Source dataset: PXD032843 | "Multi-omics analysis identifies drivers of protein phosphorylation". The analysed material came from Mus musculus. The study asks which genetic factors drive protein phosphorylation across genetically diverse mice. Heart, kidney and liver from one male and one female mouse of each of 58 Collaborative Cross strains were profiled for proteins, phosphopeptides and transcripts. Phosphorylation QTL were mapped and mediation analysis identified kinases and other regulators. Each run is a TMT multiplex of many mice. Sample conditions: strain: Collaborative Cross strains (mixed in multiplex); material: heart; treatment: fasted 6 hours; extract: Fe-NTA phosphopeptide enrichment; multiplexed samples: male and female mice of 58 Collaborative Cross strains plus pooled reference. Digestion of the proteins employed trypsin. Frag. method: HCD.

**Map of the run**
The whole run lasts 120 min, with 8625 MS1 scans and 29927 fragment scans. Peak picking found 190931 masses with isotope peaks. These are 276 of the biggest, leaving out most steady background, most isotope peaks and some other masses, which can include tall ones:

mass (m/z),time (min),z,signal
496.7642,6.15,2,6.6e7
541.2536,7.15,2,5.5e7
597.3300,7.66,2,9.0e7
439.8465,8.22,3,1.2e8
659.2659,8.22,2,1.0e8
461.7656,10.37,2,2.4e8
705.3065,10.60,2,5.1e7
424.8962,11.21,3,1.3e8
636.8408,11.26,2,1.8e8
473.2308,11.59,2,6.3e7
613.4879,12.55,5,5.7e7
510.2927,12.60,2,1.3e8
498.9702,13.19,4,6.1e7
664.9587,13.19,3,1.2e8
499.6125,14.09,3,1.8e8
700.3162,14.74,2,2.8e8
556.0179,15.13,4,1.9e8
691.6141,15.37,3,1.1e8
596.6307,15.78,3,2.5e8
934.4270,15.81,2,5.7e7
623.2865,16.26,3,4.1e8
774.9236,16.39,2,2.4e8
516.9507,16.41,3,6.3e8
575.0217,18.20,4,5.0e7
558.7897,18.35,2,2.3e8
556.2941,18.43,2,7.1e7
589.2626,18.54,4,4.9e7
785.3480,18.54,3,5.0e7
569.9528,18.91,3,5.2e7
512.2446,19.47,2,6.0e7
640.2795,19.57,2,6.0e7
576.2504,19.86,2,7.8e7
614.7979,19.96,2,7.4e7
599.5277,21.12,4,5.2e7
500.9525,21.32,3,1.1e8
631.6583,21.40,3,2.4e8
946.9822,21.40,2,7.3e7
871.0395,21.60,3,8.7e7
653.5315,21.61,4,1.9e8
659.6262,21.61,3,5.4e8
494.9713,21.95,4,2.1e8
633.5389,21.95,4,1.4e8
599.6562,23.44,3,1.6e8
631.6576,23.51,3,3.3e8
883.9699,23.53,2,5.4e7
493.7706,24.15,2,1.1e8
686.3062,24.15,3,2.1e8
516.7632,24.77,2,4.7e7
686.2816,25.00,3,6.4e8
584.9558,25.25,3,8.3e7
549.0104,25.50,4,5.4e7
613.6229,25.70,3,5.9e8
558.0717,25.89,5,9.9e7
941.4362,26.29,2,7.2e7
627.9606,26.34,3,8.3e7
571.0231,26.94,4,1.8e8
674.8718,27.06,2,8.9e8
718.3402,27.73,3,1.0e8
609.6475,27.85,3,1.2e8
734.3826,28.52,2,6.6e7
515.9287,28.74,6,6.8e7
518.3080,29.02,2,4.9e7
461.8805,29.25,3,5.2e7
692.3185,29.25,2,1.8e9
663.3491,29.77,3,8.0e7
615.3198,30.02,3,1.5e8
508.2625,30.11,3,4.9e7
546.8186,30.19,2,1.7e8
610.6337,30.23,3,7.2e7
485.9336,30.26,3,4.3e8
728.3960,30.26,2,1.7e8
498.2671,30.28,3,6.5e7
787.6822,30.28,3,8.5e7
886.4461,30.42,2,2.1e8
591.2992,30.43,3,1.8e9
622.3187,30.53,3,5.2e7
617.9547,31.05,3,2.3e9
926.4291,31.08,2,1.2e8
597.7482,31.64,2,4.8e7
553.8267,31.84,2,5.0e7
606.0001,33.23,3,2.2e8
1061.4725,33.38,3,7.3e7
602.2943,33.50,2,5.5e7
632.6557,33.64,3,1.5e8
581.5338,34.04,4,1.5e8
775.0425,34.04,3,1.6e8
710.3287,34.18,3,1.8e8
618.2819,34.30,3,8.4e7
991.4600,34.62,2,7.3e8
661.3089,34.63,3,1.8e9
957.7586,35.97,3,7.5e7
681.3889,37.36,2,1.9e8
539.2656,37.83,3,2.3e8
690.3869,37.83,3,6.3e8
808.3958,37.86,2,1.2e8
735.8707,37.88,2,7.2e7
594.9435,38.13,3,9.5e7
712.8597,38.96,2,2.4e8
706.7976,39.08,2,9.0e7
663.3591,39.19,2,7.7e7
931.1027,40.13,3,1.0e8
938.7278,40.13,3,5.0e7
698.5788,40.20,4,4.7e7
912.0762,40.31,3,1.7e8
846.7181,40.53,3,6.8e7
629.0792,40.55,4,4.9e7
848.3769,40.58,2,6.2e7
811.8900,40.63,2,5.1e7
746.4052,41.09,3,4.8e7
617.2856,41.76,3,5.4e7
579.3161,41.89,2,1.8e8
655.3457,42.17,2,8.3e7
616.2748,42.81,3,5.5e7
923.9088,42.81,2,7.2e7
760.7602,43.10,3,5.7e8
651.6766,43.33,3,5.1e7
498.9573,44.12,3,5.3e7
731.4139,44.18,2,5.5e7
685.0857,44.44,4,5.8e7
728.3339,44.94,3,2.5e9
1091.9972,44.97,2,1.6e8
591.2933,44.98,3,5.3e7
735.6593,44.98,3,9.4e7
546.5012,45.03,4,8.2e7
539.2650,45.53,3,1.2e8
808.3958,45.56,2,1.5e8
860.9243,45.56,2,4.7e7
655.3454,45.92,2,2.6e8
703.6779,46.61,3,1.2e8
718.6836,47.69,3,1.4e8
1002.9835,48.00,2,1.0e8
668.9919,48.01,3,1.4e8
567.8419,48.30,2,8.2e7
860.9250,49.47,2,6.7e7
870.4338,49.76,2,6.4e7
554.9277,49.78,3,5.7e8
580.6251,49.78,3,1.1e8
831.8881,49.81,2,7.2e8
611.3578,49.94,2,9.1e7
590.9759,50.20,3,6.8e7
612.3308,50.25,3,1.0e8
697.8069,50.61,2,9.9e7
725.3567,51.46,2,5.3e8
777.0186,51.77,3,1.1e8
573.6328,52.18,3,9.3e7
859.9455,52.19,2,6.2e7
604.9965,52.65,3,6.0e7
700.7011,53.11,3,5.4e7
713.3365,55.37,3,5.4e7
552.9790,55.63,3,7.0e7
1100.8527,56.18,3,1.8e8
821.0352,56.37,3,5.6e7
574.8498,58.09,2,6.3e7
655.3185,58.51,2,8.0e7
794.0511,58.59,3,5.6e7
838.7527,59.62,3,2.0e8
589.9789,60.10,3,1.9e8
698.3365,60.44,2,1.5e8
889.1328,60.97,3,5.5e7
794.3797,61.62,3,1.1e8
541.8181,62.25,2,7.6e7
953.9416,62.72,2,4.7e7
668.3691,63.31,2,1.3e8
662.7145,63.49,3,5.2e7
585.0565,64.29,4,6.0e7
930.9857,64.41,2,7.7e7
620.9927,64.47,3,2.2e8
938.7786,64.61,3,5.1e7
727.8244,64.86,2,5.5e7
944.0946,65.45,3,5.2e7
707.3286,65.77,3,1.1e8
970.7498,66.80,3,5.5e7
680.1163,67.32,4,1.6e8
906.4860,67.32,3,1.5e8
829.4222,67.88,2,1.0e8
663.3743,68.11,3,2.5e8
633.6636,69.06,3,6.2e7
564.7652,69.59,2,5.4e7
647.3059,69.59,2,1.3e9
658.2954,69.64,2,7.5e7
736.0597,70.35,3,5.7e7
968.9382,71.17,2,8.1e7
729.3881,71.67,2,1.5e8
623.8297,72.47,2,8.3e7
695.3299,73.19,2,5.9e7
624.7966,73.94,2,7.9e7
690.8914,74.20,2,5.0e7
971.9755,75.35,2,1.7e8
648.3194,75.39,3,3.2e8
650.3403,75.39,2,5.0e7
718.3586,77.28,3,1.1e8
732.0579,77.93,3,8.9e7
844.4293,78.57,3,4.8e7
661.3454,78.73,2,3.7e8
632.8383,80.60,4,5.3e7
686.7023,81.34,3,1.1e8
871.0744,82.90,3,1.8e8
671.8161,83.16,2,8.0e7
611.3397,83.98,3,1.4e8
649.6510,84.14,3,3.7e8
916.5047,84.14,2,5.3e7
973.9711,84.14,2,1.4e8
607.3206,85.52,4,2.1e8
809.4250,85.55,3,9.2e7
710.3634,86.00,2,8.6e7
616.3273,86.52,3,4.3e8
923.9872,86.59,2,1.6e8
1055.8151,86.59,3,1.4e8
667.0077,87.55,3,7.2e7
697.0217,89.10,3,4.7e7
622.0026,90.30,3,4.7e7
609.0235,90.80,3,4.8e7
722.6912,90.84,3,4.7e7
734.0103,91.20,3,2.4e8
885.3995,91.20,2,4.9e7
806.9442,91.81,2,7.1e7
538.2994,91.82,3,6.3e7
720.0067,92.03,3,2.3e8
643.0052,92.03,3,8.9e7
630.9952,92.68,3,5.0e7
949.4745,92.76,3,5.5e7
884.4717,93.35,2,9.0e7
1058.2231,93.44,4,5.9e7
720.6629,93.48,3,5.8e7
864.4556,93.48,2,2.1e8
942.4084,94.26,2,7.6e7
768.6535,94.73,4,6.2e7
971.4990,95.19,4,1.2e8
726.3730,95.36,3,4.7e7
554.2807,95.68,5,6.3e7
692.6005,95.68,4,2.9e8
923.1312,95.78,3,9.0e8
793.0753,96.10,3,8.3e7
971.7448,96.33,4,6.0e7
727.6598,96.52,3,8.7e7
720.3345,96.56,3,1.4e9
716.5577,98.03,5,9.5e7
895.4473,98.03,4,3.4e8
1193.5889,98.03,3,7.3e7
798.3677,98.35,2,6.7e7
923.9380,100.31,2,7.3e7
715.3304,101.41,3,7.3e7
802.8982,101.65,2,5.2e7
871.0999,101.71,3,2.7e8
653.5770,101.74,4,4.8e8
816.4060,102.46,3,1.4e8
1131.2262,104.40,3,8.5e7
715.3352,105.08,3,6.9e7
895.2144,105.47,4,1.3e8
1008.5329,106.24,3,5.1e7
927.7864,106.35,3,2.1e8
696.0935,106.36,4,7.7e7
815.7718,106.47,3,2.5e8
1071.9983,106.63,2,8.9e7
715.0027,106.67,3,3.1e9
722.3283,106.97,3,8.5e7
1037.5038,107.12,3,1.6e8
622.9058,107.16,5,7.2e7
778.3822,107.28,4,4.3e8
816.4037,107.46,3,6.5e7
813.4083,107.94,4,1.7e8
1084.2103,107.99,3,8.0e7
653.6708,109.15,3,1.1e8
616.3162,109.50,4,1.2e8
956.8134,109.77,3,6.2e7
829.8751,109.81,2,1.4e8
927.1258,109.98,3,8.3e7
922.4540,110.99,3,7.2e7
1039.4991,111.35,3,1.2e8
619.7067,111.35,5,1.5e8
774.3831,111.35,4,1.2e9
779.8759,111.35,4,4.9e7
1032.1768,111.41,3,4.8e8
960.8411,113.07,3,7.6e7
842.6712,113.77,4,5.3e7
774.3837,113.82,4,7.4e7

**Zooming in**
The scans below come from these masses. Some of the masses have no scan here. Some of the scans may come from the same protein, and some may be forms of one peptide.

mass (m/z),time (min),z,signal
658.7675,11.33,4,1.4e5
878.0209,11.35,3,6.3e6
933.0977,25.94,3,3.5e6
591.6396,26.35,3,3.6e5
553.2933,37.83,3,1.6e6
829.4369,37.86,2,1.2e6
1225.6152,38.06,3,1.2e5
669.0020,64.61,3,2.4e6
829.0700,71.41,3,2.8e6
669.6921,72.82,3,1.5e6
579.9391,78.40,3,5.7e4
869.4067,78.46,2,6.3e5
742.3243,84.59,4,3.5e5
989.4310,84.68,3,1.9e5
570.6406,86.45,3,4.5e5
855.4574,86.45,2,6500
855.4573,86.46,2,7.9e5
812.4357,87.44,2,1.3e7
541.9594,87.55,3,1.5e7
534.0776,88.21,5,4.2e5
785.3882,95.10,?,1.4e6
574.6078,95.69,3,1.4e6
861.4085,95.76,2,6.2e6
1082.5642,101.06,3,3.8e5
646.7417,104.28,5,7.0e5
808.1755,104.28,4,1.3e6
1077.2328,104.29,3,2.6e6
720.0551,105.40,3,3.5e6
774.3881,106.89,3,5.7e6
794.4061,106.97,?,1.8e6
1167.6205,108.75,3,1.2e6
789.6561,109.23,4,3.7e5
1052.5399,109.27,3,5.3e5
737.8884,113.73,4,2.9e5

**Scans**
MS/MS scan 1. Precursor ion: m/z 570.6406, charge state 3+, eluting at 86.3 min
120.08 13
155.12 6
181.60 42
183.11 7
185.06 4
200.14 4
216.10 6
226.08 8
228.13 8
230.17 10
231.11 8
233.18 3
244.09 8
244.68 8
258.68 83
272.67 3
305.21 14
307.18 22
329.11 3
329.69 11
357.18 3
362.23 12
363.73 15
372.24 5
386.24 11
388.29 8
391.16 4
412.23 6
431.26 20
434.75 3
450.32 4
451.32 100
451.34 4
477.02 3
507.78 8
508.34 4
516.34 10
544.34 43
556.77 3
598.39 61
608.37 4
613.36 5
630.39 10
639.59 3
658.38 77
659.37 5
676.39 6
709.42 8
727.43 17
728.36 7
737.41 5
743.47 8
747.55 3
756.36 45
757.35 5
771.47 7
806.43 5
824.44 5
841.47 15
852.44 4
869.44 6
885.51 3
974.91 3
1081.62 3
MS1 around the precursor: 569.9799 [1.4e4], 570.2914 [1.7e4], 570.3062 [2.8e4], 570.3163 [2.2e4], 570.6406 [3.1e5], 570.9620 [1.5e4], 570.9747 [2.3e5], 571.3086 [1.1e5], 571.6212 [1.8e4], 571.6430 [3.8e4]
Leading candidate: [TMTpro]-GS[Phospho]LNINEFK[TMTpro]
Estimated probability: 99%
Fragment ions:
- 451.32: y1
- 598.39: y2
- 727.43: y3
- 841.47: y4
- 362.23: b1
- 756.36: b4
- 869.44: b5
- 709.42: y3-H2O
- 824.44: y4-NH3
- 412.23: y4-H2O(2+)
- 431.26: b2-H3PO4
- 544.34: b3-H3PO4
- 658.38: b4-H3PO4
- 771.47: b5-H3PO4
- 885.51: b6-H3PO4
- 728.36: a4
- 200.14: int(LN-CO)
- 216.10: int(NE-CO)
- 226.08: int(NE-H2O)
- 228.13: int(LN)
- 244.09: int(NE)
- 357.18: int(INE)
- 391.16: int(NEF)
- 120.08: imm F
- 305.21: whole tag

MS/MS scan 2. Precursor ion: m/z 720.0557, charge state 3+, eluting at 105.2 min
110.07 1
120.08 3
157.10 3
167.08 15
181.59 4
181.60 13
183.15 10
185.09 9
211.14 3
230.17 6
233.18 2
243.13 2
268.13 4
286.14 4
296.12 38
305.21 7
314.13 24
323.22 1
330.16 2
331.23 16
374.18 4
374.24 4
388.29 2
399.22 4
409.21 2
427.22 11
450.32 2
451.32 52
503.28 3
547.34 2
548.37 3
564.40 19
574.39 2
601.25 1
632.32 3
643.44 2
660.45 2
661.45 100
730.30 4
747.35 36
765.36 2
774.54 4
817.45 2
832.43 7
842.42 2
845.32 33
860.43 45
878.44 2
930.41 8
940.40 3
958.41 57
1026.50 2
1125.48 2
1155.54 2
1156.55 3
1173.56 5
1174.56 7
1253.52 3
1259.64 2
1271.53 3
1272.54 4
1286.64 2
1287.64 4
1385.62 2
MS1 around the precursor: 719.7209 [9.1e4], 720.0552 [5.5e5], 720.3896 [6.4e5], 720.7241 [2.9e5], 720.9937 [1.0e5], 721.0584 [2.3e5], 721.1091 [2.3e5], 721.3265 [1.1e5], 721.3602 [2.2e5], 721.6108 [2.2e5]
Leading candidate: [TMTpro]-S[Phospho]EEDIPSELIPLK[TMTpro]
Estimated probability: 99%
Fragment ions:
- 451.32: y1
- 564.40: y2
- 661.45: y3
- 331.23: y3(2+)
- 774.54: y4
- 601.25: b2
- 730.30: b3
- 845.32: b4
- 958.41: b5
- 1271.53: b8
- 643.44: y3-H2O
- 503.28: b2-H3PO4
- 632.32: b3-H3PO4
- 747.35: b4-H3PO4
- 860.43: b5-H3PO4
- 940.40: b5-H2O
- 1173.56: b8-H3PO4
- 1253.52: b8-H2O
- 1286.64: b9-H3PO4
- 930.41: a5
- 157.10: int(PS-CO)
- 167.08: int(PS-H2O)
- 183.15: int(IP-CO)
- 185.09: int(PS)
- 211.14: int(IP)
- 243.13: int(EL)
- 296.12: int(PSE-H2O)
- 314.13: int(PSE)
- 330.16: int(SEL)
- 427.22: int(IPSE)
- 305.21: whole tag
- 1174.56: b8-H3PO4+i
- 1272.54: b8+i

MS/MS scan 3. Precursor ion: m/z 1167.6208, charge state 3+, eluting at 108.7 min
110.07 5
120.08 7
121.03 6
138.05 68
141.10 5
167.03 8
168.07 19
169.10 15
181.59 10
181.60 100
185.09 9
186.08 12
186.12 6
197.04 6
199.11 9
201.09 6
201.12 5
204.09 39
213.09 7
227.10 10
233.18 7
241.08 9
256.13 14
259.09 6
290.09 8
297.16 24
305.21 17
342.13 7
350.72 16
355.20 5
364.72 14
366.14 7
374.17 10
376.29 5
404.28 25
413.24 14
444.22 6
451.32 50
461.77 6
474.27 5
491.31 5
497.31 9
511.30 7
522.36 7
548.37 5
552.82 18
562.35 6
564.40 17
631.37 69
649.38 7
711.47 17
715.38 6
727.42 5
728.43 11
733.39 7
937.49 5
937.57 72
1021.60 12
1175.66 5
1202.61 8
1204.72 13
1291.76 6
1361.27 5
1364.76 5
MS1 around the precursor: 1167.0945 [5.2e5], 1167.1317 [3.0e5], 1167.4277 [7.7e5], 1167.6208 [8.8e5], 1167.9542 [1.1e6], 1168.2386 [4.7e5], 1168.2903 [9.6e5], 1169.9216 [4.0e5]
Leading candidate: [TMTpro]-VSAS[Phospho]PPPVTASTPAQFTSVSPAVPEFLK[TMTpro]
Estimated probability: 90%
Fragment ions:
- 451.32: y1
- 564.40: y2
- 711.47: y3
- 937.57: y5
- 1204.72: y8
- 1291.76: y9
- 404.28: b1
- 491.31: b2
- 562.35: b3
- 631.37: b4-H3PO4
- 728.43: b5-H3PO4
- 1021.60: b8-H3PO4
- 1202.61: b9-H2O
- 376.29: a1
- 256.13: int(SPA)
- 297.16: int(PAQ)
- 355.20: int(VSPA)
- 374.17: int(PEF)
- 444.22: int(PAQF)
- 120.08: imm F
- 305.21: whole tag

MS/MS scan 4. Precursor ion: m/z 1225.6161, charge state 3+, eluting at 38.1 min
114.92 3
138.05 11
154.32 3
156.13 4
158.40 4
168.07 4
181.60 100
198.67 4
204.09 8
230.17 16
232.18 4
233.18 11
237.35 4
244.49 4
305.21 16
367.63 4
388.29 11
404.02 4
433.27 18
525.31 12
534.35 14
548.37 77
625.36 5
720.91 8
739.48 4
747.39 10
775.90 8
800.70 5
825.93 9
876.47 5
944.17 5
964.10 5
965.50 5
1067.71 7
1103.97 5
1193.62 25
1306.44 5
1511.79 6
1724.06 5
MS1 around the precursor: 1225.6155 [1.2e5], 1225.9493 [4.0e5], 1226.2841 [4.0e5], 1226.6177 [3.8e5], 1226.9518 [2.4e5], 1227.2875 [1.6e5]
Leading candidate: no peptide assigned

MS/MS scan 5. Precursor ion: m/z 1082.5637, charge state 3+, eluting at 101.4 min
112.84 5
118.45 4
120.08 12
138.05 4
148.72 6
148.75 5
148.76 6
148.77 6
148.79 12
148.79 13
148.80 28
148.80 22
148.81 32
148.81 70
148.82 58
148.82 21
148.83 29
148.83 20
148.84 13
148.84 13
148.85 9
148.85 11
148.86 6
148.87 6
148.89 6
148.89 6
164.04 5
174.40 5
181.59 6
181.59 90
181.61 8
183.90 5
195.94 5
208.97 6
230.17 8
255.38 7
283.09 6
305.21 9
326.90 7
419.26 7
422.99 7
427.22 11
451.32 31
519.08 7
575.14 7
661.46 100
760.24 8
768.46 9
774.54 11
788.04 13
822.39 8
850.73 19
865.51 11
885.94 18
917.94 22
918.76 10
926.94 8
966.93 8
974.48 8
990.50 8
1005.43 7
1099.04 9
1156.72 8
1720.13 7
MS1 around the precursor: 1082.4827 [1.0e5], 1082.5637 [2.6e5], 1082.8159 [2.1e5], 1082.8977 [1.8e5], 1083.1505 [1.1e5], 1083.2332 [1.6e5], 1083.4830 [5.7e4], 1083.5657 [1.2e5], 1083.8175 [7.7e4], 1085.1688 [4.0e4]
Leading candidate: [TMTpro]-NS[Phospho]YSGM[Oxidation]K[TMTpro]SEEDIPSELIPLK[TMTpro]
Estimated probability: 35%
Other candidates: [TMTpro]-NSYS[Phospho]GM[Oxidation]K[TMTpro]SEEDIPSELIPLK[TMTpro], probability 35%; [TMTpro]-NSYSGM[Oxidation]K[TMTpro]S[Phospho]EEDIPSELIPLK[TMTpro], probability 15%
The fragments leave the site open.
Fragment ions under the best match:
- 451.32: y1
- 661.46: y3
- 774.54: y4
- 419.26: b1
- 966.93: b11(2+)
- 917.94: b11-H3PO4(2+)
- 974.48: b12-H3PO4(2+)
- 305.21: whole tag

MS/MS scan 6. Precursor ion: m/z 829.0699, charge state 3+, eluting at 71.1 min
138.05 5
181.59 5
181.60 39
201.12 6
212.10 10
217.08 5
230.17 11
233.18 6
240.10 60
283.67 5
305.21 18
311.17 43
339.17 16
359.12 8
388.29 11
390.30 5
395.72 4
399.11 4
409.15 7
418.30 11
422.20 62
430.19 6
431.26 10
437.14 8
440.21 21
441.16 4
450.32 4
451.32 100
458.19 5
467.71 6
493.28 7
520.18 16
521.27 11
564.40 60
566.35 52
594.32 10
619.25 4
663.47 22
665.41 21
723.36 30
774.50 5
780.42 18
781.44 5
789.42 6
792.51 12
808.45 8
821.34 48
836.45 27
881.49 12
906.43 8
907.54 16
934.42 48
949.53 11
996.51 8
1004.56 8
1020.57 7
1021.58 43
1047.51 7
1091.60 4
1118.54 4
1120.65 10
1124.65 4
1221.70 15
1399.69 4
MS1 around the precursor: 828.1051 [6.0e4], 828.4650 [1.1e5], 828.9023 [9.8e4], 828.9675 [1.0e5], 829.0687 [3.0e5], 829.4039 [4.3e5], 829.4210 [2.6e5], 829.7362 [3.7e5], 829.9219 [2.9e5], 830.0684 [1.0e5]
Leading candidate: [TMTpro]-GS[Phospho]YEIIAANGEDTDVDK[TMTpro]
Estimated probability: 99%
Fragment ions:
- 451.32: y1
- 566.35: y2
- 665.41: y3
- 881.49: y5
- 996.51: y6
- 821.34: b4
- 934.42: b5
- 1047.51: b6
- 1118.54: b7
- 431.26: b2-H3PO4
- 594.32: b3-H3PO4
- 723.36: b4-H3PO4
- 836.45: b5-H3PO4
- 949.53: b6-H3PO4
- 1020.57: b7-H3PO4
- 1091.60: b8-H3PO4
- 906.43: a5
- 305.21: whole tag

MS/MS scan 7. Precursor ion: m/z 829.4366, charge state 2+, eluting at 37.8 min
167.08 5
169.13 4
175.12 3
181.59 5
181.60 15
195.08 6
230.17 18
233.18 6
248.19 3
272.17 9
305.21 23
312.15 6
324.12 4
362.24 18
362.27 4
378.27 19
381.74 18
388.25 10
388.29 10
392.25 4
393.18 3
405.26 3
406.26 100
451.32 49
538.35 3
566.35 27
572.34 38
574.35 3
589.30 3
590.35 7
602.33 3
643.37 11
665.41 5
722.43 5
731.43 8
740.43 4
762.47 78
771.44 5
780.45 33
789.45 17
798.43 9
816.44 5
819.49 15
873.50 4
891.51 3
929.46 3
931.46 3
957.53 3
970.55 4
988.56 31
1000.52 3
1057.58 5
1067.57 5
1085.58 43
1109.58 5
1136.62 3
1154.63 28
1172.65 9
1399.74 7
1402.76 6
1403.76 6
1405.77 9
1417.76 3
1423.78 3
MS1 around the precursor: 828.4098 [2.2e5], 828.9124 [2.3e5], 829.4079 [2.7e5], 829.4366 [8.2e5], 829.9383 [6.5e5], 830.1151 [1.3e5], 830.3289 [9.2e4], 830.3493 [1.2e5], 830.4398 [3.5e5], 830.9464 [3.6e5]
Leading candidate: [TMTpro]-TPS[Phospho]PEPVDK[TMTpro]
Estimated probability: 99%
Fragment ions:
- 451.32: y1
- 566.35: y2
- 665.41: y3
- 762.47: y4
- 381.74: y4(2+)
- 891.51: y5
- 988.56: y6
- 406.26: b1
- 873.50: y5-H2O
- 970.55: y6-H2O
- 1057.58: y7-H3PO4
- 1154.63: y8-H3PO4
- 572.34: b3-H3PO4
- 798.43: b5-H3PO4
- 1109.58: b8-H3PO4
- 378.27: a1
- 780.45: precursor-H3PO4(2+)
- 312.15: int(PVD)
- 305.21: whole tag

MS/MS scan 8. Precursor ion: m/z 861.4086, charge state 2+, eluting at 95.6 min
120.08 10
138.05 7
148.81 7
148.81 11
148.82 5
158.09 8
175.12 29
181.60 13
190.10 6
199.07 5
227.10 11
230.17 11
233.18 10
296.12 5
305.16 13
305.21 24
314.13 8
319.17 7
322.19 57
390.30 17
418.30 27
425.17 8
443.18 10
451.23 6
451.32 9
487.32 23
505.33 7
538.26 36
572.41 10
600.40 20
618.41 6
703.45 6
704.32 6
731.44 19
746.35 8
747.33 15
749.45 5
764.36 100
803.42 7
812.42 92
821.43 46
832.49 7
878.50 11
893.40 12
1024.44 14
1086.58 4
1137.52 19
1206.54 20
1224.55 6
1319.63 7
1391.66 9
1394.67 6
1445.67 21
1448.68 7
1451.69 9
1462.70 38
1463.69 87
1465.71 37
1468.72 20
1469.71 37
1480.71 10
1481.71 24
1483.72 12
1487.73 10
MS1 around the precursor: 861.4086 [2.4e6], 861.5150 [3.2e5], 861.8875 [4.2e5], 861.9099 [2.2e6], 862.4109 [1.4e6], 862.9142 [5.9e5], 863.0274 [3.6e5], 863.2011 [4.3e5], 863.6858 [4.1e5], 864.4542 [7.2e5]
Leading candidate: [TMTpro]-LS[Phospho]LMEPESEFR
Estimated probability: 99%
Fragment ions:
- 175.12: y1
- 322.19: y2
- 451.23: y3
- 538.26: y4
- 764.36: y6
- 893.40: y7
- 1024.44: y8
- 1137.52: y9
- 418.30: b1
- 158.09: y1-NH3
- 305.16: y2-NH3
- 746.35: y6-H2O
- 747.33: y6-NH3
- 1206.54: y10-H3PO4
- 487.32: b2-H3PO4
- 600.40: b3-H3PO4
- 731.44: b4-H3PO4
- 1086.58: b7-H3PO4
- 390.30: a1
- 812.42: precursor-H3PO4(2+)
- 227.10: int(EP)
- 296.12: int(PES-H2O)
- 314.13: int(PES)
- 443.18: int(EPES)
- 120.08: imm F
- 305.21: whole tag

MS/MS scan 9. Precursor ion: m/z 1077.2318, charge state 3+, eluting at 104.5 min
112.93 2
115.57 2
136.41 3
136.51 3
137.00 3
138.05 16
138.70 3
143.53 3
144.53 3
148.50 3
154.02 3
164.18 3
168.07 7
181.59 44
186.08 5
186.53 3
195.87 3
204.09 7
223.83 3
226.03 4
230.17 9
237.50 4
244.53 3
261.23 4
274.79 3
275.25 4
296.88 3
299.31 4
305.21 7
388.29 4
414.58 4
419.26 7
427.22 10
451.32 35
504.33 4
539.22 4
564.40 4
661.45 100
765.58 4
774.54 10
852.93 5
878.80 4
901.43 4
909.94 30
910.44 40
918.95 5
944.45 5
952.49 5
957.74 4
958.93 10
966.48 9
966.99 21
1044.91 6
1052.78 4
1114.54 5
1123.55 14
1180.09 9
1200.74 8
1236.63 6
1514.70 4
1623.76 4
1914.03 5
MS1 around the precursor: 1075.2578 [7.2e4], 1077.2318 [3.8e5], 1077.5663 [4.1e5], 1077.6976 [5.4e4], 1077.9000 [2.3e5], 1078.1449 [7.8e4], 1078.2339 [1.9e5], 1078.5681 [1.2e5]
Compared with scan 2, the neutral mass is about 1071.53 Da heavier. The peaks in common include that scan's y1, y2, y3 and y4.
Leading candidate: [TMTpro]-NSYSGMK[TMTpro]S[Phospho]EEDIPSELIPLK[TMTpro]
Estimated probability: 80%
Fragment ions:
- 451.32: y1
- 564.40: y2
- 661.45: y3
- 774.54: y4
- 1200.74: y8
- 419.26: b1
- 944.45: b6
- 958.93: b11(2+)
- 909.94: b11-H3PO4(2+)
- 966.48: b12-H3PO4(2+)
- 427.22: int(IPSE)
- 305.21: whole tag
- 910.44: b11-H3PO4(2+)+i

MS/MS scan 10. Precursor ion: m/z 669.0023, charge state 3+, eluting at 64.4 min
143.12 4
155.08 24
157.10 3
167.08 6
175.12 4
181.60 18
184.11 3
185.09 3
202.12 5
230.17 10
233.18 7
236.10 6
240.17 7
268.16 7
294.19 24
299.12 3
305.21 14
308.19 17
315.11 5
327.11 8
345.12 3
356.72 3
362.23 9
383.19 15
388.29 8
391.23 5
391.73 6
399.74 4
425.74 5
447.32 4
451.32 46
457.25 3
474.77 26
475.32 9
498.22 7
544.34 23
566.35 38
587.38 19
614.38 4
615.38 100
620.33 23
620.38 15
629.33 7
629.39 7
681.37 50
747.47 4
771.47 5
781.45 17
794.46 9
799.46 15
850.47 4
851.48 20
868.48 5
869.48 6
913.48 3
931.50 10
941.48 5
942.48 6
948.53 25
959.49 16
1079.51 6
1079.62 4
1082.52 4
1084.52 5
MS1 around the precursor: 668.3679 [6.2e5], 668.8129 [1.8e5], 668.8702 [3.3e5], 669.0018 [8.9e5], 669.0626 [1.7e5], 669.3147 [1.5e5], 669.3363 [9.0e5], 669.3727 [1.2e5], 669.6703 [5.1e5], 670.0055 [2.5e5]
Leading candidate: [TMTpro]-GLS[Phospho]APSC[Carbamidomethyl]PGLDDK[TMTpro]
Estimated probability: 99%
Fragment ions:
- 451.32: y1
- 566.35: y2
- 681.37: y3
- 794.46: y4
- 851.48: y5
- 948.53: y6
- 474.77: y6(2+)
- 362.23: b1
- 475.32: b2
- 931.50: y6-NH3
- 544.34: b3-H3PO4
- 615.38: b4-H3PO4
- 799.46: b6-H3PO4
- 959.49: b7-H3PO4
- 447.32: a2
- 155.08: int(PG)
- 157.10: int(PS-CO)
- 167.08: int(PS-H2O)
- 185.09: int(PS)
- 268.16: int(PGL)
- 315.11: int(C[Carbamidomethyl]PG)
- 327.11: int(PSC[Carbamidomethyl]-H2O)
- 345.12: int(PSC[Carbamidomethyl])
- 383.19: int(PGLD)
- 498.22: int(PGLDD)
- 305.21: whole tag

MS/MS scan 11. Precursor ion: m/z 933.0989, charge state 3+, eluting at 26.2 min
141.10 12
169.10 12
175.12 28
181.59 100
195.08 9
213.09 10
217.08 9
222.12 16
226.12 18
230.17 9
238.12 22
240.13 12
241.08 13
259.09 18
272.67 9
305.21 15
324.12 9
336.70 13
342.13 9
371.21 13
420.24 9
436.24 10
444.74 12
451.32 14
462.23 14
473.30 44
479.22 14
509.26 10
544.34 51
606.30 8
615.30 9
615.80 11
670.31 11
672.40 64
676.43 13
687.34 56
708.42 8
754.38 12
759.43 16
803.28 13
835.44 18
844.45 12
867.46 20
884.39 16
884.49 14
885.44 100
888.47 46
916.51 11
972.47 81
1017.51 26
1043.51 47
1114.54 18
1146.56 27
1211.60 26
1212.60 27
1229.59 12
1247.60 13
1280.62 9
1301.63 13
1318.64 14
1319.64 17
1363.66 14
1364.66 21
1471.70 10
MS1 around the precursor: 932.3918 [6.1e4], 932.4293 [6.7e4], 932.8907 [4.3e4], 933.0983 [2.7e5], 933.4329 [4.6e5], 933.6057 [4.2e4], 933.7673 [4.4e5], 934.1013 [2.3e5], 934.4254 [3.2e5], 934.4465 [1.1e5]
Leading candidate: [TMTpro]-PAAQSEEETATS[Phospho]PAASPTPQSAER
Estimated probability: 95%
Fragment ions:
- 175.12: y1
- 462.23: y4
- 687.34: y6
- 885.44: y8
- 972.47: y9
- 1043.51: y10
- 1114.54: y11
- 1211.60: y12
- 606.30: y12(2+)
- 473.30: b2
- 544.34: b3
- 672.40: b4
- 759.43: b5
- 888.47: b6
- 1017.51: b7
- 1146.56: b8
- 1247.60: b9
- 1318.64: b10
- 670.31: y6-NH3
- 1280.62: y13-H3PO4
- 1229.59: b9-H2O
- 141.10: int(PA-CO)
- 169.10: int(PA)
- 217.08: int(SE)
- 226.12: int(PQ)
- 240.13: int(PAA)
- 241.08: int(EE-H2O)
- 259.09: int(EE)
- 305.21: whole tag
- 1212.60: y12+i
- 1319.64: b10+i

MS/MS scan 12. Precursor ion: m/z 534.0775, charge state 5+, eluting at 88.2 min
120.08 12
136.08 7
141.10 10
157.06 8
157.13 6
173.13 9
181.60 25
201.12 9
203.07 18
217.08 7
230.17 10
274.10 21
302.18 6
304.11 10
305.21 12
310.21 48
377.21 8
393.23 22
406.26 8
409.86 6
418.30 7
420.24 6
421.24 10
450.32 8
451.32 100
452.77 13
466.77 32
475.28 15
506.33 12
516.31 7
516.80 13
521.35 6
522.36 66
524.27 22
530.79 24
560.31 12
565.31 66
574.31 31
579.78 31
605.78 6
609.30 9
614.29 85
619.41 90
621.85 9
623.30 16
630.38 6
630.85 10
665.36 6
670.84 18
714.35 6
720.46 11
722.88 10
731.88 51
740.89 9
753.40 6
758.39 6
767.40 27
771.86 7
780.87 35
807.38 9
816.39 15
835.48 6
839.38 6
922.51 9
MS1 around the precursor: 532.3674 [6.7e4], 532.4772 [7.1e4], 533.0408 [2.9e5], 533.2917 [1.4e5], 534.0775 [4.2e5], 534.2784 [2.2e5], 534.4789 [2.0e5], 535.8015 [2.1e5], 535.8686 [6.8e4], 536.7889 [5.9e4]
Leading candidate: [TMTpro]-TRPGS[Phospho]FQSLSDALSDTPAK[TMTpro]
Estimated probability: 95%
Fragment ions:
- 451.32: y1
- 522.36: y2
- 619.41: y3
- 310.21: y3(2+)
- 720.46: y4
- 835.48: y5
- 922.51: y6
- 406.26: b1
- 579.78: b7(2+)
- 623.30: b8(2+)
- 780.87: b11(2+)
- 816.39: b12(2+)
- 393.23: b5-H3PO4(2+)
- 466.77: b6-H3PO4(2+)
- 530.79: b7-H3PO4(2+)
- 574.31: b8-H3PO4(2+)
- 614.29: b8-H2O(2+)
- 630.85: b9-H3PO4(2+)
- 670.84: b9-H2O(2+)
- 714.35: b10-H2O(2+)
- 731.88: b11-H3PO4(2+)
- 771.86: b11-H2O(2+)
- 767.40: b12-H3PO4(2+)
- 807.38: b12-H2O(2+)
- 173.13: int(SL-CO)
- 201.12: int(SL)
- 203.07: int(SD)
- 217.08: int(DT)
- 274.10: int(SDA)
- 304.11: int(SDT)
- 120.08: imm F
- 305.21: whole tag

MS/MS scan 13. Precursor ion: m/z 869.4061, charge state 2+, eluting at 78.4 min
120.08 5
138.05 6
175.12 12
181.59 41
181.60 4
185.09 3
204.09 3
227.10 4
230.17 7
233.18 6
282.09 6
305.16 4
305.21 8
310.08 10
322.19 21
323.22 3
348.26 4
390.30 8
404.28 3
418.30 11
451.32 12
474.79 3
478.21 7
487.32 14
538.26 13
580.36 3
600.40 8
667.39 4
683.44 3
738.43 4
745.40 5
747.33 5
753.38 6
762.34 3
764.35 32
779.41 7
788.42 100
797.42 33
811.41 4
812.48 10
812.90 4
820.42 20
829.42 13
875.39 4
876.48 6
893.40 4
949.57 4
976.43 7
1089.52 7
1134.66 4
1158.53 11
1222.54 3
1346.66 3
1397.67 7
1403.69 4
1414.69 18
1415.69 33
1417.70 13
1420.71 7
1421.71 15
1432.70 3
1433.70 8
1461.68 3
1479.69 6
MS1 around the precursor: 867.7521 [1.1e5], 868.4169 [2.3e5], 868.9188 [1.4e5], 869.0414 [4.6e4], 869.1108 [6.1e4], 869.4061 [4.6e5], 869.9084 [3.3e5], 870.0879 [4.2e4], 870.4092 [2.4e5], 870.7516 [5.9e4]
Against scan 8, this peptide measures about 16.00 Da heavier. Recurring here: scan 8's b1, y1, y2, y4, y6 and y7.
Leading candidate: [TMTpro]-LS[Phospho]LM[Oxidation]EPESEFR
Estimated probability: 99%
Fragment ions:
- 175.12: y1
- 322.19: y2
- 538.26: y4
- 764.35: y6
- 893.40: y7
- 418.30: b1
- 305.16: y2-NH3
- 747.33: y6-NH3
- 875.39: y7-H2O
- 976.43: y8-CH4SO
- 1089.52: y9-CH4SO
- 1222.54: y10-H3PO4
- 487.32: b2-H3PO4
- 600.40: b3-H3PO4
- 876.48: b5-H3PO4
- 390.30: a1
- 820.42: precursor-H3PO4(2+)
- 120.08: imm F
- 305.21: whole tag

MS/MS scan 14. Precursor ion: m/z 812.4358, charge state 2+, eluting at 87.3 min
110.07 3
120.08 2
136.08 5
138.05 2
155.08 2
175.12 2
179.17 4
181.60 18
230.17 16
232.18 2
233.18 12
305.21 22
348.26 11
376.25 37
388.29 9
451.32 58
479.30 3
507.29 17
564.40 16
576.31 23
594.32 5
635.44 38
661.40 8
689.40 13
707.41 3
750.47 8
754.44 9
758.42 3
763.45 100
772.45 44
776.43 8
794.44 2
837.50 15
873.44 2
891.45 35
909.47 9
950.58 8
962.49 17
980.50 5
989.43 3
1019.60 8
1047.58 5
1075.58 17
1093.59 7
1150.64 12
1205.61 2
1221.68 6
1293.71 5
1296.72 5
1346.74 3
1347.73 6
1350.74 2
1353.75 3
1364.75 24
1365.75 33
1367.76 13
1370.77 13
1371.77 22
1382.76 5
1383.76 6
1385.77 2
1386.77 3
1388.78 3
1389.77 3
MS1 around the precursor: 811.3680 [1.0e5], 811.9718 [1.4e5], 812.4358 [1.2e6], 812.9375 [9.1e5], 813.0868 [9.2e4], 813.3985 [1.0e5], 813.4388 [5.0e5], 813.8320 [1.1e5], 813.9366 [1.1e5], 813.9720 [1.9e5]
Leading candidate: [TMTpro]-AMS[Phospho]LSDALK[TMTpro]
Estimated probability: 95%
Fragment ions:
- 451.32: y1
- 564.40: y2
- 635.44: y3
- 750.47: y4
- 837.50: y5
- 950.58: y6
- 376.25: b1
- 507.29: b2
- 989.43: b6
- 1019.60: y7-H3PO4
- 1150.64: y8-H3PO4
- 576.31: b3-H3PO4
- 689.40: b4-H3PO4
- 776.43: b5-H3PO4
- 891.45: b6-H3PO4
- 962.49: b7-H3PO4
- 1075.58: b8-H3PO4
- 348.26: a1
- 479.30: a2
- 763.45: precursor-H3PO4(2+)
- 305.21: whole tag

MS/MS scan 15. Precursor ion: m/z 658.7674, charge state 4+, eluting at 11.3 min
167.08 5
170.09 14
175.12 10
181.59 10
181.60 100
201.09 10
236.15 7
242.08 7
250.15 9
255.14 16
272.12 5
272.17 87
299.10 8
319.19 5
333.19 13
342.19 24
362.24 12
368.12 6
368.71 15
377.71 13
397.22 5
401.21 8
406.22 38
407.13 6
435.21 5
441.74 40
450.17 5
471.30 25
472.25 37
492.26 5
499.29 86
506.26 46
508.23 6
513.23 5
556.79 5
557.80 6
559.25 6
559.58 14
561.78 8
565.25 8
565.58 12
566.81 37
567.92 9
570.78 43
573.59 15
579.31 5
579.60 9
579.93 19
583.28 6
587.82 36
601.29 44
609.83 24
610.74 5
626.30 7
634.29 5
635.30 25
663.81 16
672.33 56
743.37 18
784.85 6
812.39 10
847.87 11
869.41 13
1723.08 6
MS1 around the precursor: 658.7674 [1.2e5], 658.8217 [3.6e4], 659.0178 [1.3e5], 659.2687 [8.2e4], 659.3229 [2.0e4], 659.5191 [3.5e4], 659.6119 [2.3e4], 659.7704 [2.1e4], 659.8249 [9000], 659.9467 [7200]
Leading candidate: [TMTpro]-GHPSAGAEEEGGS[Phospho]DGS[Phospho]AAEAEPR
Estimated probability: 99%
Fragment ions:
- 175.12: y1
- 272.17: y2
- 401.21: y3
- 472.25: y4
- 601.29: y5
- 672.33: y6
- 743.37: y7
- 362.24: b1
- 499.29: b2
- 250.15: b2(2+)
- 342.19: b4(2+)
- 377.71: b5(2+)
- 406.22: b6(2+)
- 441.74: b7(2+)
- 506.26: b8(2+)
- 570.78: b9(2+)
- 635.30: b10(2+)
- 663.81: b11(2+)
- 255.14: y2-NH3
- 583.28: y5-H2O
- 812.39: y8-H3PO4
- 869.41: y9-H3PO4
- 435.21: y9-H3PO4(2+)
- 333.19: b4-H2O(2+)
- 368.71: b5-H2O(2+)
- 397.22: b6-H2O(2+)
- 561.78: b9-H2O(2+)
- 626.30: b10-H2O(2+)
- 471.30: a2
- 201.09: int(AE)
- 272.12: int(AAE)
- 513.23: int(PSAGAE)

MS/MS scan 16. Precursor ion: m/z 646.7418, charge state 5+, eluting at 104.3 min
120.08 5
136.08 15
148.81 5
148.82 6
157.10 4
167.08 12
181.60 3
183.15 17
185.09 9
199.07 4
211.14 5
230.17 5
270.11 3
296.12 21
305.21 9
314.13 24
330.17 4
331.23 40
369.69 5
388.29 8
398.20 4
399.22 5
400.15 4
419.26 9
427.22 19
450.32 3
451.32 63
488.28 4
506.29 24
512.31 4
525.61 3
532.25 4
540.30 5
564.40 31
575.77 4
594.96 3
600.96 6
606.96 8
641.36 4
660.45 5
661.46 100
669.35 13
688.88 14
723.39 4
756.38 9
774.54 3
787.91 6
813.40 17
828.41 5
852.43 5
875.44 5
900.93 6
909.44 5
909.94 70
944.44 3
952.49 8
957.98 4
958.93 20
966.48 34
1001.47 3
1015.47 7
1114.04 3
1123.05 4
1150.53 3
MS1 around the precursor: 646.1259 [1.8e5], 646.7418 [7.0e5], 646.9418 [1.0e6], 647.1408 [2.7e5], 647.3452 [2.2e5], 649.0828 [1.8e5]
Compared with scan 2, this peptide measures about 1071.53 Da heavier. The peaks in common include that scan's y1, y2, y3, y3(2+) and y4.
Leading candidate: [TMTpro]-NSYSGMK[TMTpro]S[Phospho]EEDIPSELIPLK[TMTpro]
Estimated probability: 99%
Fragment ions:
- 451.32: y1
- 564.40: y2
- 661.46: y3
- 331.23: y3(2+)
- 774.54: y4
- 419.26: b1
- 506.29: b2
- 669.35: b3
- 756.38: b4
- 813.40: b5
- 944.44: b6
- 688.88: b7(2+)
- 958.93: b11(2+)
- 1015.47: b12(2+)
- 488.28: b2-H2O
- 723.39: b8-H3PO4(2+)
- 787.91: b9-H3PO4(2+)
- 852.43: b10-H3PO4(2+)
- 909.94: b11-H3PO4(2+)
- 966.48: b12-H3PO4(2+)
- 1123.05: b15-H3PO4(2+)
- 641.36: a3
- 157.10: int(PS-CO)
- 167.08: int(PS-H2O)
- 183.15: int(IP-CO)
- 185.09: int(PS)
- 211.14: int(IP)
- 296.12: int(PSE-H2O)
- 314.13: int(PSE)
- 330.17: int(SEL)
- 427.22: int(IPSE)
- 540.30: int(PSELI)
- 136.08: imm Y
- 305.21: whole tag

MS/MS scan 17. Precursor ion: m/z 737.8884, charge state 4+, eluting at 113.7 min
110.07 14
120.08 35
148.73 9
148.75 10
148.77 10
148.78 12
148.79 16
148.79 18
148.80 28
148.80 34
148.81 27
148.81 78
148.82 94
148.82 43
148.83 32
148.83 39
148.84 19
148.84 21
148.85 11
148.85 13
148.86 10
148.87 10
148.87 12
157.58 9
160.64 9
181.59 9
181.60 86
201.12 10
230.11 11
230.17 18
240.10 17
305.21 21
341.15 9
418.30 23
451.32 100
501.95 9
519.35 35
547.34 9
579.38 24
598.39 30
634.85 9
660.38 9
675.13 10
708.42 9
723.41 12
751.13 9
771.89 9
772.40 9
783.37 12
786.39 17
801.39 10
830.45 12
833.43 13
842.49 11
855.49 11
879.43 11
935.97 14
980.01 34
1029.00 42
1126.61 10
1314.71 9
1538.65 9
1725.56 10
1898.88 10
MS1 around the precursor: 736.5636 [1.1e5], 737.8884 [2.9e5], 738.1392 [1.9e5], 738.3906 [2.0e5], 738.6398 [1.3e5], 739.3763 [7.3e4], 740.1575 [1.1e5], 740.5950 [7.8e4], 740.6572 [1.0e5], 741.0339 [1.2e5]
Leading candidate: [TMTpro]-LTPPESQS[Phospho]PLHWLADLAEQK[TMTpro]
Estimated probability: 75%
Other candidates: [TMTpro]-LTPPES[Phospho]QSPLHWLADLAEQK[TMTpro], probability 25%
The fragments leave the site open.
Fragment ions under the best match:
- 451.32: y1
- 579.38: y2
- 708.42: y3
- 418.30: b1
- 519.35: b2
- 842.49: b5
- 786.39: b11(2+)
- 879.43: b12(2+)
- 935.97: b13(2+)
- 1029.00: b15(2+)
- 598.39: b3-H2O
- 1126.61: b8-H3PO4
- 830.45: b12-H3PO4(2+)
- 980.01: b15-H3PO4(2+)
- 110.07: imm H
- 305.21: whole tag

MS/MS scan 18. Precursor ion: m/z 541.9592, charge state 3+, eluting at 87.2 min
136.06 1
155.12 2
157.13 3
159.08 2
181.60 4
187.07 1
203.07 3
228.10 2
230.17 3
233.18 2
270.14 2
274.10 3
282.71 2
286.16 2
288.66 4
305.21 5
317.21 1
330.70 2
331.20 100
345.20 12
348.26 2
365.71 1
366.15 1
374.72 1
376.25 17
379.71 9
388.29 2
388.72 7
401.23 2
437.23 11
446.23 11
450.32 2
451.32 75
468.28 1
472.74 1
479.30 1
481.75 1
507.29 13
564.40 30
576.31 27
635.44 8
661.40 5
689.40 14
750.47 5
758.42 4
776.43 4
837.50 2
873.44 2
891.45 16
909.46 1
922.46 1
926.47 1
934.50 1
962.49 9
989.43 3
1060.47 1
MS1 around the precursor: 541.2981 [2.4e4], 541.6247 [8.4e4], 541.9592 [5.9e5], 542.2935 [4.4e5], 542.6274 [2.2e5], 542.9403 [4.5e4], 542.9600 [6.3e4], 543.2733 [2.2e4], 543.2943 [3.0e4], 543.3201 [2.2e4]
Same neutral mass as scan 14, in a different charge state and at about the same time. Shared peaks include that scan's b1, b2, b6, y1, y2, y3, y4 and y5.
Leading candidate: [TMTpro]-AMS[Phospho]LSDALK[TMTpro]
Estimated probability: 99%
Fragment ions:
- 451.32: y1
- 564.40: y2
- 282.71: y2(2+)
- 635.44: y3
- 750.47: y4
- 837.50: y5
- 376.25: b1
- 507.29: b2
- 989.43: b6
- 1060.47: b7
- 576.31: b3-H3PO4
- 689.40: b4-H3PO4
- 776.43: b5-H3PO4
- 891.45: b6-H3PO4
- 962.49: b7-H3PO4
- 348.26: a1
- 479.30: a2
- 159.08: int(DA-CO)
- 187.07: int(DA)
- 203.07: int(SD)
- 274.10: int(SDA)
- 305.21: whole tag

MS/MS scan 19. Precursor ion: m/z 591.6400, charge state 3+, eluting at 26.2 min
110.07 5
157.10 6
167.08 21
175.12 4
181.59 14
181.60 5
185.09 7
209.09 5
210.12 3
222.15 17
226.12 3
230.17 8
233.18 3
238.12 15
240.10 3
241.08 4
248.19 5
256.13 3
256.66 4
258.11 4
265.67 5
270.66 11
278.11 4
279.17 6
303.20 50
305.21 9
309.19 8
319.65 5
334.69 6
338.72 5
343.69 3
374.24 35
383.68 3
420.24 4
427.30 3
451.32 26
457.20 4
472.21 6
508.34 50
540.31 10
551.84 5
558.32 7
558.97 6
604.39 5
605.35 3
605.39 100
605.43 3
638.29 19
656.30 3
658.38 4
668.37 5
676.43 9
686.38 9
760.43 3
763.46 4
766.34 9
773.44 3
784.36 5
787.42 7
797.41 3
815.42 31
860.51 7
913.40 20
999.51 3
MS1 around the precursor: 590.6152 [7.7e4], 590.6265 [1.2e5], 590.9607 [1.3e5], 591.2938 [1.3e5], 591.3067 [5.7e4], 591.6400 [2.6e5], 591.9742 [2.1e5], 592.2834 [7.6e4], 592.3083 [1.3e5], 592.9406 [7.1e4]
Leading candidate: [TMTpro]-S[Phospho]PSQEPSAPGK[TMTpro]
Estimated probability: 99%
Fragment ions:
- 451.32: y1
- 508.34: y2
- 605.39: y3
- 303.20: y3(2+)
- 676.43: y4
- 338.72: y4(2+)
- 763.46: y5
- 860.51: y6
- 472.21: b1
- 656.30: b3
- 784.36: b4
- 913.40: b5
- 558.32: b3-H3PO4
- 638.29: b3-H2O
- 686.38: b4-H3PO4
- 766.34: b4-H2O
- 815.42: b5-H3PO4
- 999.51: b7-H3PO4
- 157.10: int(PS-CO)
- 167.08: int(PS-H2O)
- 185.09: int(PS)
- 226.12: int(APG)
- 238.12: int(PSA-H2O)
- 240.10: int(QE-H2O)
- 256.13: int(PSA)
- 258.11: int(QE)
- 305.21: whole tag

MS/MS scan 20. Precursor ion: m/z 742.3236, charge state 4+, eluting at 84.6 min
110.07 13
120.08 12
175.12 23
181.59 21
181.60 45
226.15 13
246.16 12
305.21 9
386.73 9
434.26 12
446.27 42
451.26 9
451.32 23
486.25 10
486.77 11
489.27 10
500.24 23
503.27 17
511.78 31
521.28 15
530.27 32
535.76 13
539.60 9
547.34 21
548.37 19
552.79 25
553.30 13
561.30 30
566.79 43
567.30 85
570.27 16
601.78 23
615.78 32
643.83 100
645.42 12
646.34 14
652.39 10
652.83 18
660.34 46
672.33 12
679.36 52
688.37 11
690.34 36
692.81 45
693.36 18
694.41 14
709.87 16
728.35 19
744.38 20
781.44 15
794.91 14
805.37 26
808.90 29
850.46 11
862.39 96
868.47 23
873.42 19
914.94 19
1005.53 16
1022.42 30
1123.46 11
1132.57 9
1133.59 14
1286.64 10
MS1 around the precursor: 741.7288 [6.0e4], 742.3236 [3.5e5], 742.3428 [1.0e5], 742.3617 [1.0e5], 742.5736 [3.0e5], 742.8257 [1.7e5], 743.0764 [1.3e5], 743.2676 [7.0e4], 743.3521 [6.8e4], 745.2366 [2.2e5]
Leading candidate: [TMTpro]-ELFSSHQWVS[Phospho]EETC[Carbamidomethyl]GDEDSLAR
Estimated probability: 99%
Fragment ions:
- 175.12: y1
- 246.16: y2
- 446.27: y4
- 561.30: y5
- 690.34: y6
- 805.37: y7
- 862.39: y8
- 1022.42: y9
- 1123.46: y10
- 434.26: b1
- 547.34: b2
- 694.41: b3
- 781.44: b4
- 868.47: b5
- 1005.53: b6
- 503.27: b6(2+)
- 1133.59: b7
- 567.30: b7(2+)
- 660.34: b8(2+)
- 709.87: b9(2+)
- 672.33: y6-H2O
- 850.46: b5-H2O
- 744.38: b10-H3PO4(2+)
- 808.90: b11-H3PO4(2+)
- 873.42: b12-H3PO4(2+)
- 110.07: imm H
- 120.08: imm F
- 305.21: whole tag

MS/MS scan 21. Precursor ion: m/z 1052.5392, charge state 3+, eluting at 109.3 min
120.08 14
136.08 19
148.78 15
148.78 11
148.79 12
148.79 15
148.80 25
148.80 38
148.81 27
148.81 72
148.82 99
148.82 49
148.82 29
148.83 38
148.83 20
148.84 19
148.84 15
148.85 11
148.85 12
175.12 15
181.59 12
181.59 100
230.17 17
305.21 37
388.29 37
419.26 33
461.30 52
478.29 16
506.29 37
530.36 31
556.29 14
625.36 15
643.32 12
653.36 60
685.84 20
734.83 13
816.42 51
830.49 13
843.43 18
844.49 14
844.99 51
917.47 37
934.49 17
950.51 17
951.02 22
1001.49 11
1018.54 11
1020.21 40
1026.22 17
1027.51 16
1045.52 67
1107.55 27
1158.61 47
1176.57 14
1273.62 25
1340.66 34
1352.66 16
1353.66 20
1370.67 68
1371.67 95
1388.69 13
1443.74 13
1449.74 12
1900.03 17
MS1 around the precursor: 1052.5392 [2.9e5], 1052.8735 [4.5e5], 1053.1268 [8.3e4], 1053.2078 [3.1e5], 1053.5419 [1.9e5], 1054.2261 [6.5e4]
Leading candidate: [TMTpro]-NSFYTQLPK[TMTpro]PPS[Phospho]TYSLSSFFR
Estimated probability: 95%
Fragment ions:
- 175.12: y1
- 556.29: y4
- 643.32: y5
- 843.43: y7
- 1107.55: y9
- 734.83: y12(2+)
- 419.26: b1
- 506.29: b2
- 653.36: b3
- 816.42: b4
- 917.47: b5
- 1045.52: b6
- 1158.61: b7
- 844.49: b9(2+)
- 1176.57: y10-H3PO4
- 1273.62: y11-H3PO4
- 1370.67: y12-H3PO4
- 685.84: y12-H3PO4(2+)
- 1900.03: y14-H3PO4
- 950.51: y14-H3PO4(2+)
- 1027.51: b6-H2O
- 478.29: a2
- 625.36: a3
- 120.08: imm F
- 136.08: imm Y
- 305.21: whole tag
- 951.02: y14-H3PO4(2+)+i
- 1371.67: y12-H3PO4+i

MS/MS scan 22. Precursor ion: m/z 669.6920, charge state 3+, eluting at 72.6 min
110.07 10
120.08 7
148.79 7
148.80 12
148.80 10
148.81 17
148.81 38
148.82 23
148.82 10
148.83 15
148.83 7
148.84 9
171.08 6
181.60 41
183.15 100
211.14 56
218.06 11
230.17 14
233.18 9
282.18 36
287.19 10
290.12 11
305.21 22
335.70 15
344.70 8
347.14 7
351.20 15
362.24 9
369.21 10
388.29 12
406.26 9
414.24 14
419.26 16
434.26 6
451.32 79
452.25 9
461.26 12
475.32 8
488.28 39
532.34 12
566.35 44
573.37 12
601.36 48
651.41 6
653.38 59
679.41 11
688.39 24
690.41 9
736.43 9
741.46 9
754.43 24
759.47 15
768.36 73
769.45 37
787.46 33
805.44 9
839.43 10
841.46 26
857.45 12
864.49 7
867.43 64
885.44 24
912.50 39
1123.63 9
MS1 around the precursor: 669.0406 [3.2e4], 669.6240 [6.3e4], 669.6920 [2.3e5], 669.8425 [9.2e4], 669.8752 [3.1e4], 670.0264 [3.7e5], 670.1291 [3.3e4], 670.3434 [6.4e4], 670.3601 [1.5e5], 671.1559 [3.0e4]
Leading candidate: [TMTpro]-NS[Phospho]ISVPIASTSDK[TMTpro]
Estimated probability: 99%
Fragment ions:
- 451.32: y1
- 566.35: y2
- 653.38: y3
- 754.43: y4
- 841.46: y5
- 912.50: y6
- 419.26: b1
- 885.44: b5
- 488.28: b2-H3PO4
- 601.36: b3-H3PO4
- 688.39: b4-H3PO4
- 768.36: b4-H2O
- 787.46: b5-H3PO4
- 867.43: b5-H2O
- 857.45: a5
- 183.15: int(PI-CO)
- 211.14: int(PI)
- 282.18: int(PIA)
- 369.21: int(PIAS)
- 305.21: whole tag

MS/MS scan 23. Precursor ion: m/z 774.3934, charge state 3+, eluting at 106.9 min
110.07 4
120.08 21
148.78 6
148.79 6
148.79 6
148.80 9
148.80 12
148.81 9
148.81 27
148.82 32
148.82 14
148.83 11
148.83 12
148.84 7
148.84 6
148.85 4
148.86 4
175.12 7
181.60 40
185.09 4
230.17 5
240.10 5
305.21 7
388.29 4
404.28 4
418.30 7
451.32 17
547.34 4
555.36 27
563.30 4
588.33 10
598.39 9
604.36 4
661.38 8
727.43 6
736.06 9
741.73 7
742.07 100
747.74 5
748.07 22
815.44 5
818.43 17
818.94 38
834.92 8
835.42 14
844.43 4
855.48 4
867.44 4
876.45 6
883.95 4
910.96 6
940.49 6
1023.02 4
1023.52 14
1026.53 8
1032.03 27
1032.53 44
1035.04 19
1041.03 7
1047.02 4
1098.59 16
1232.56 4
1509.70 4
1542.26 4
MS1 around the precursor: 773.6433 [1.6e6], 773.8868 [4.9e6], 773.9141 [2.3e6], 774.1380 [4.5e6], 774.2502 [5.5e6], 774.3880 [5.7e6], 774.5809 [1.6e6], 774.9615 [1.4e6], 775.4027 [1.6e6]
Leading candidate: [TMTpro]-VS[Phospho]DSFFRPSVMEPILGR
Estimated probability: 90%
Fragment ions:
- 175.12: y1
- 555.36: y5
- 815.44: y7
- 1098.59: y10
- 818.43: y14(2+)
- 404.28: b1
- 588.33: b3-H3PO4
- 563.30: b7-H3PO4(2+)
- 834.92: b12-H3PO4(2+)
- 741.73: precursor-H3PO4(3+)
- 120.08: imm F
- 305.21: whole tag
- 835.42: b12-H3PO4(2+)+i

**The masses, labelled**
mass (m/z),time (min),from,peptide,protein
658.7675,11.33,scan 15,[TMTpro]-GHPSAGAEEEGGS[Phospho]DGS[Phospho]AAEAEPR,Eif3b
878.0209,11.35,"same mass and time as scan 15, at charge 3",[TMTpro]-GHPSAGAEEEGGS[Phospho]DGS[Phospho]AAEAEPR,Eif3b
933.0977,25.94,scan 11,[TMTpro]-PAAQSEEETATS[Phospho]PAASPTPQSAER,Eif3b
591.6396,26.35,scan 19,[TMTpro]-S[Phospho]PSQEPSAPGK[TMTpro],Eif3b
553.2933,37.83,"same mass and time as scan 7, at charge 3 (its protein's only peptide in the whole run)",[TMTpro]-TPS[Phospho]PEPVDK[TMTpro],Nisch (rests on one peptide)
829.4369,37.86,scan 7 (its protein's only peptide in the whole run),[TMTpro]-TPS[Phospho]PEPVDK[TMTpro],Nisch (rests on one peptide)
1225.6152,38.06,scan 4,unknown,-
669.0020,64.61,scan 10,[TMTpro]-GLS[Phospho]APSC[Carbamidomethyl]PGLDDK[TMTpro],Plin1
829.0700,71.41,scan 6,[TMTpro]-GS[Phospho]YEIIAANGEDTDVDK[TMTpro],F5
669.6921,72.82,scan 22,[TMTpro]-NS[Phospho]ISVPIASTSDK[TMTpro],Plin1
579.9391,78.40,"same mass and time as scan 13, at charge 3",[TMTpro]-LS[Phospho]LM[Oxidation]EPESEFR,Plin1
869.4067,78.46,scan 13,[TMTpro]-LS[Phospho]LM[Oxidation]EPESEFR,Plin1
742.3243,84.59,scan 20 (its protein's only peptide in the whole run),[TMTpro]-ELFSSHQWVS[Phospho]EETC[Carbamidomethyl]GDEDSLAR,Ptpn1 (rests on one peptide)
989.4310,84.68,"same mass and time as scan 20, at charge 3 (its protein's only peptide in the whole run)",[TMTpro]-ELFSSHQWVS[Phospho]EETC[Carbamidomethyl]GDEDSLAR,Ptpn1 (rests on one peptide)
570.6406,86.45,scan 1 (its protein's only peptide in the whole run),[TMTpro]-GS[Phospho]LNINEFK[TMTpro],S100a13 (rests on one peptide)
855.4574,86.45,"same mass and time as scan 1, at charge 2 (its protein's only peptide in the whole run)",[TMTpro]-GS[Phospho]LNINEFK[TMTpro],S100a13 (rests on one peptide)
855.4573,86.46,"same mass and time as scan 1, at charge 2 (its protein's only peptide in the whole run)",[TMTpro]-GS[Phospho]LNINEFK[TMTpro],S100a13 (rests on one peptide)
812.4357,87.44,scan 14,[TMTpro]-AMS[Phospho]LSDALK[TMTpro],Plin1
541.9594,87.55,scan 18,[TMTpro]-AMS[Phospho]LSDALK[TMTpro],Plin1
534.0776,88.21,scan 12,[TMTpro]-TRPGS[Phospho]FQSLSDALSDTPAK[TMTpro],Vipas39
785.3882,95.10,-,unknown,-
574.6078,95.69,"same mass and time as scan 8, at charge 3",[TMTpro]-LS[Phospho]LMEPESEFR,Plin1
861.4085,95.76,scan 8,[TMTpro]-LS[Phospho]LMEPESEFR,Plin1
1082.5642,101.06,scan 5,[TMTpro]-NS[Phospho]YSGM[Oxidation]K[TMTpro]SEEDIPSELIPLK[TMTpro] (site uncertain),F5
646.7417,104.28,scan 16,[TMTpro]-NSYSGMK[TMTpro]S[Phospho]EEDIPSELIPLK[TMTpro],F5
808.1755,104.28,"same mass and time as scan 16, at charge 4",[TMTpro]-NSYSGMK[TMTpro]S[Phospho]EEDIPSELIPLK[TMTpro],F5
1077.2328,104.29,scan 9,[TMTpro]-NSYSGMK[TMTpro]S[Phospho]EEDIPSELIPLK[TMTpro] (uncertain),"F5, if the peptide is right"
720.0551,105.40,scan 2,[TMTpro]-S[Phospho]EEDIPSELIPLK[TMTpro],F5
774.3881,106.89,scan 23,[TMTpro]-VS[Phospho]DSFFRPSVMEPILGR,Plin1
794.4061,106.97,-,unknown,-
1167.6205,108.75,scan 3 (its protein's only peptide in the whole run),[TMTpro]-VSAS[Phospho]PPPVTASTPAQFTSVSPAVPEFLK[TMTpro],Mrtfb (rests on one peptide)
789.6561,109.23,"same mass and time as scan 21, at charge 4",[TMTpro]-NSFYTQLPK[TMTpro]PPS[Phospho]TYSLSSFFR,Vipas39
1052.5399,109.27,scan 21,[TMTpro]-NSFYTQLPK[TMTpro]PPS[Phospho]TYSLSSFFR,Vipas39
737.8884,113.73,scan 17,[TMTpro]-LTPPESQS[Phospho]PLHWLADLAEQK[TMTpro] (site uncertain),Jmjd1c

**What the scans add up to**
- Scans 2, 5, 6 and 16: 3 peptides of Coagulation factor V (F5, O88783). These scans cover residues 896-915 and 934-950 of its 2183 residues. Scan 9 may belong here too.
- Scans 8, 10, 13, 14, 18, 22 and 23: 5 peptides of Perilipin-1 (Plin1, Q8CGN5). These scans cover residues 129-141, 382-390, 409-419, 458-470 and 491-507 of its 517 residues.
- Scans 11, 15 and 19: 3 peptides of Eukaryotic translation initiation factor 3 subunit B (Eif3b, Q8JZQ9). These scans cover residues 64-98 and 108-130 of its 803 residues.
- Scans 12 and 21: 2 peptides of Spermatogenesis-defective protein 39 homolog (Vipas39, Q8BGQ1). These scans cover residues 92-112 and 115-133 of its 491 residues.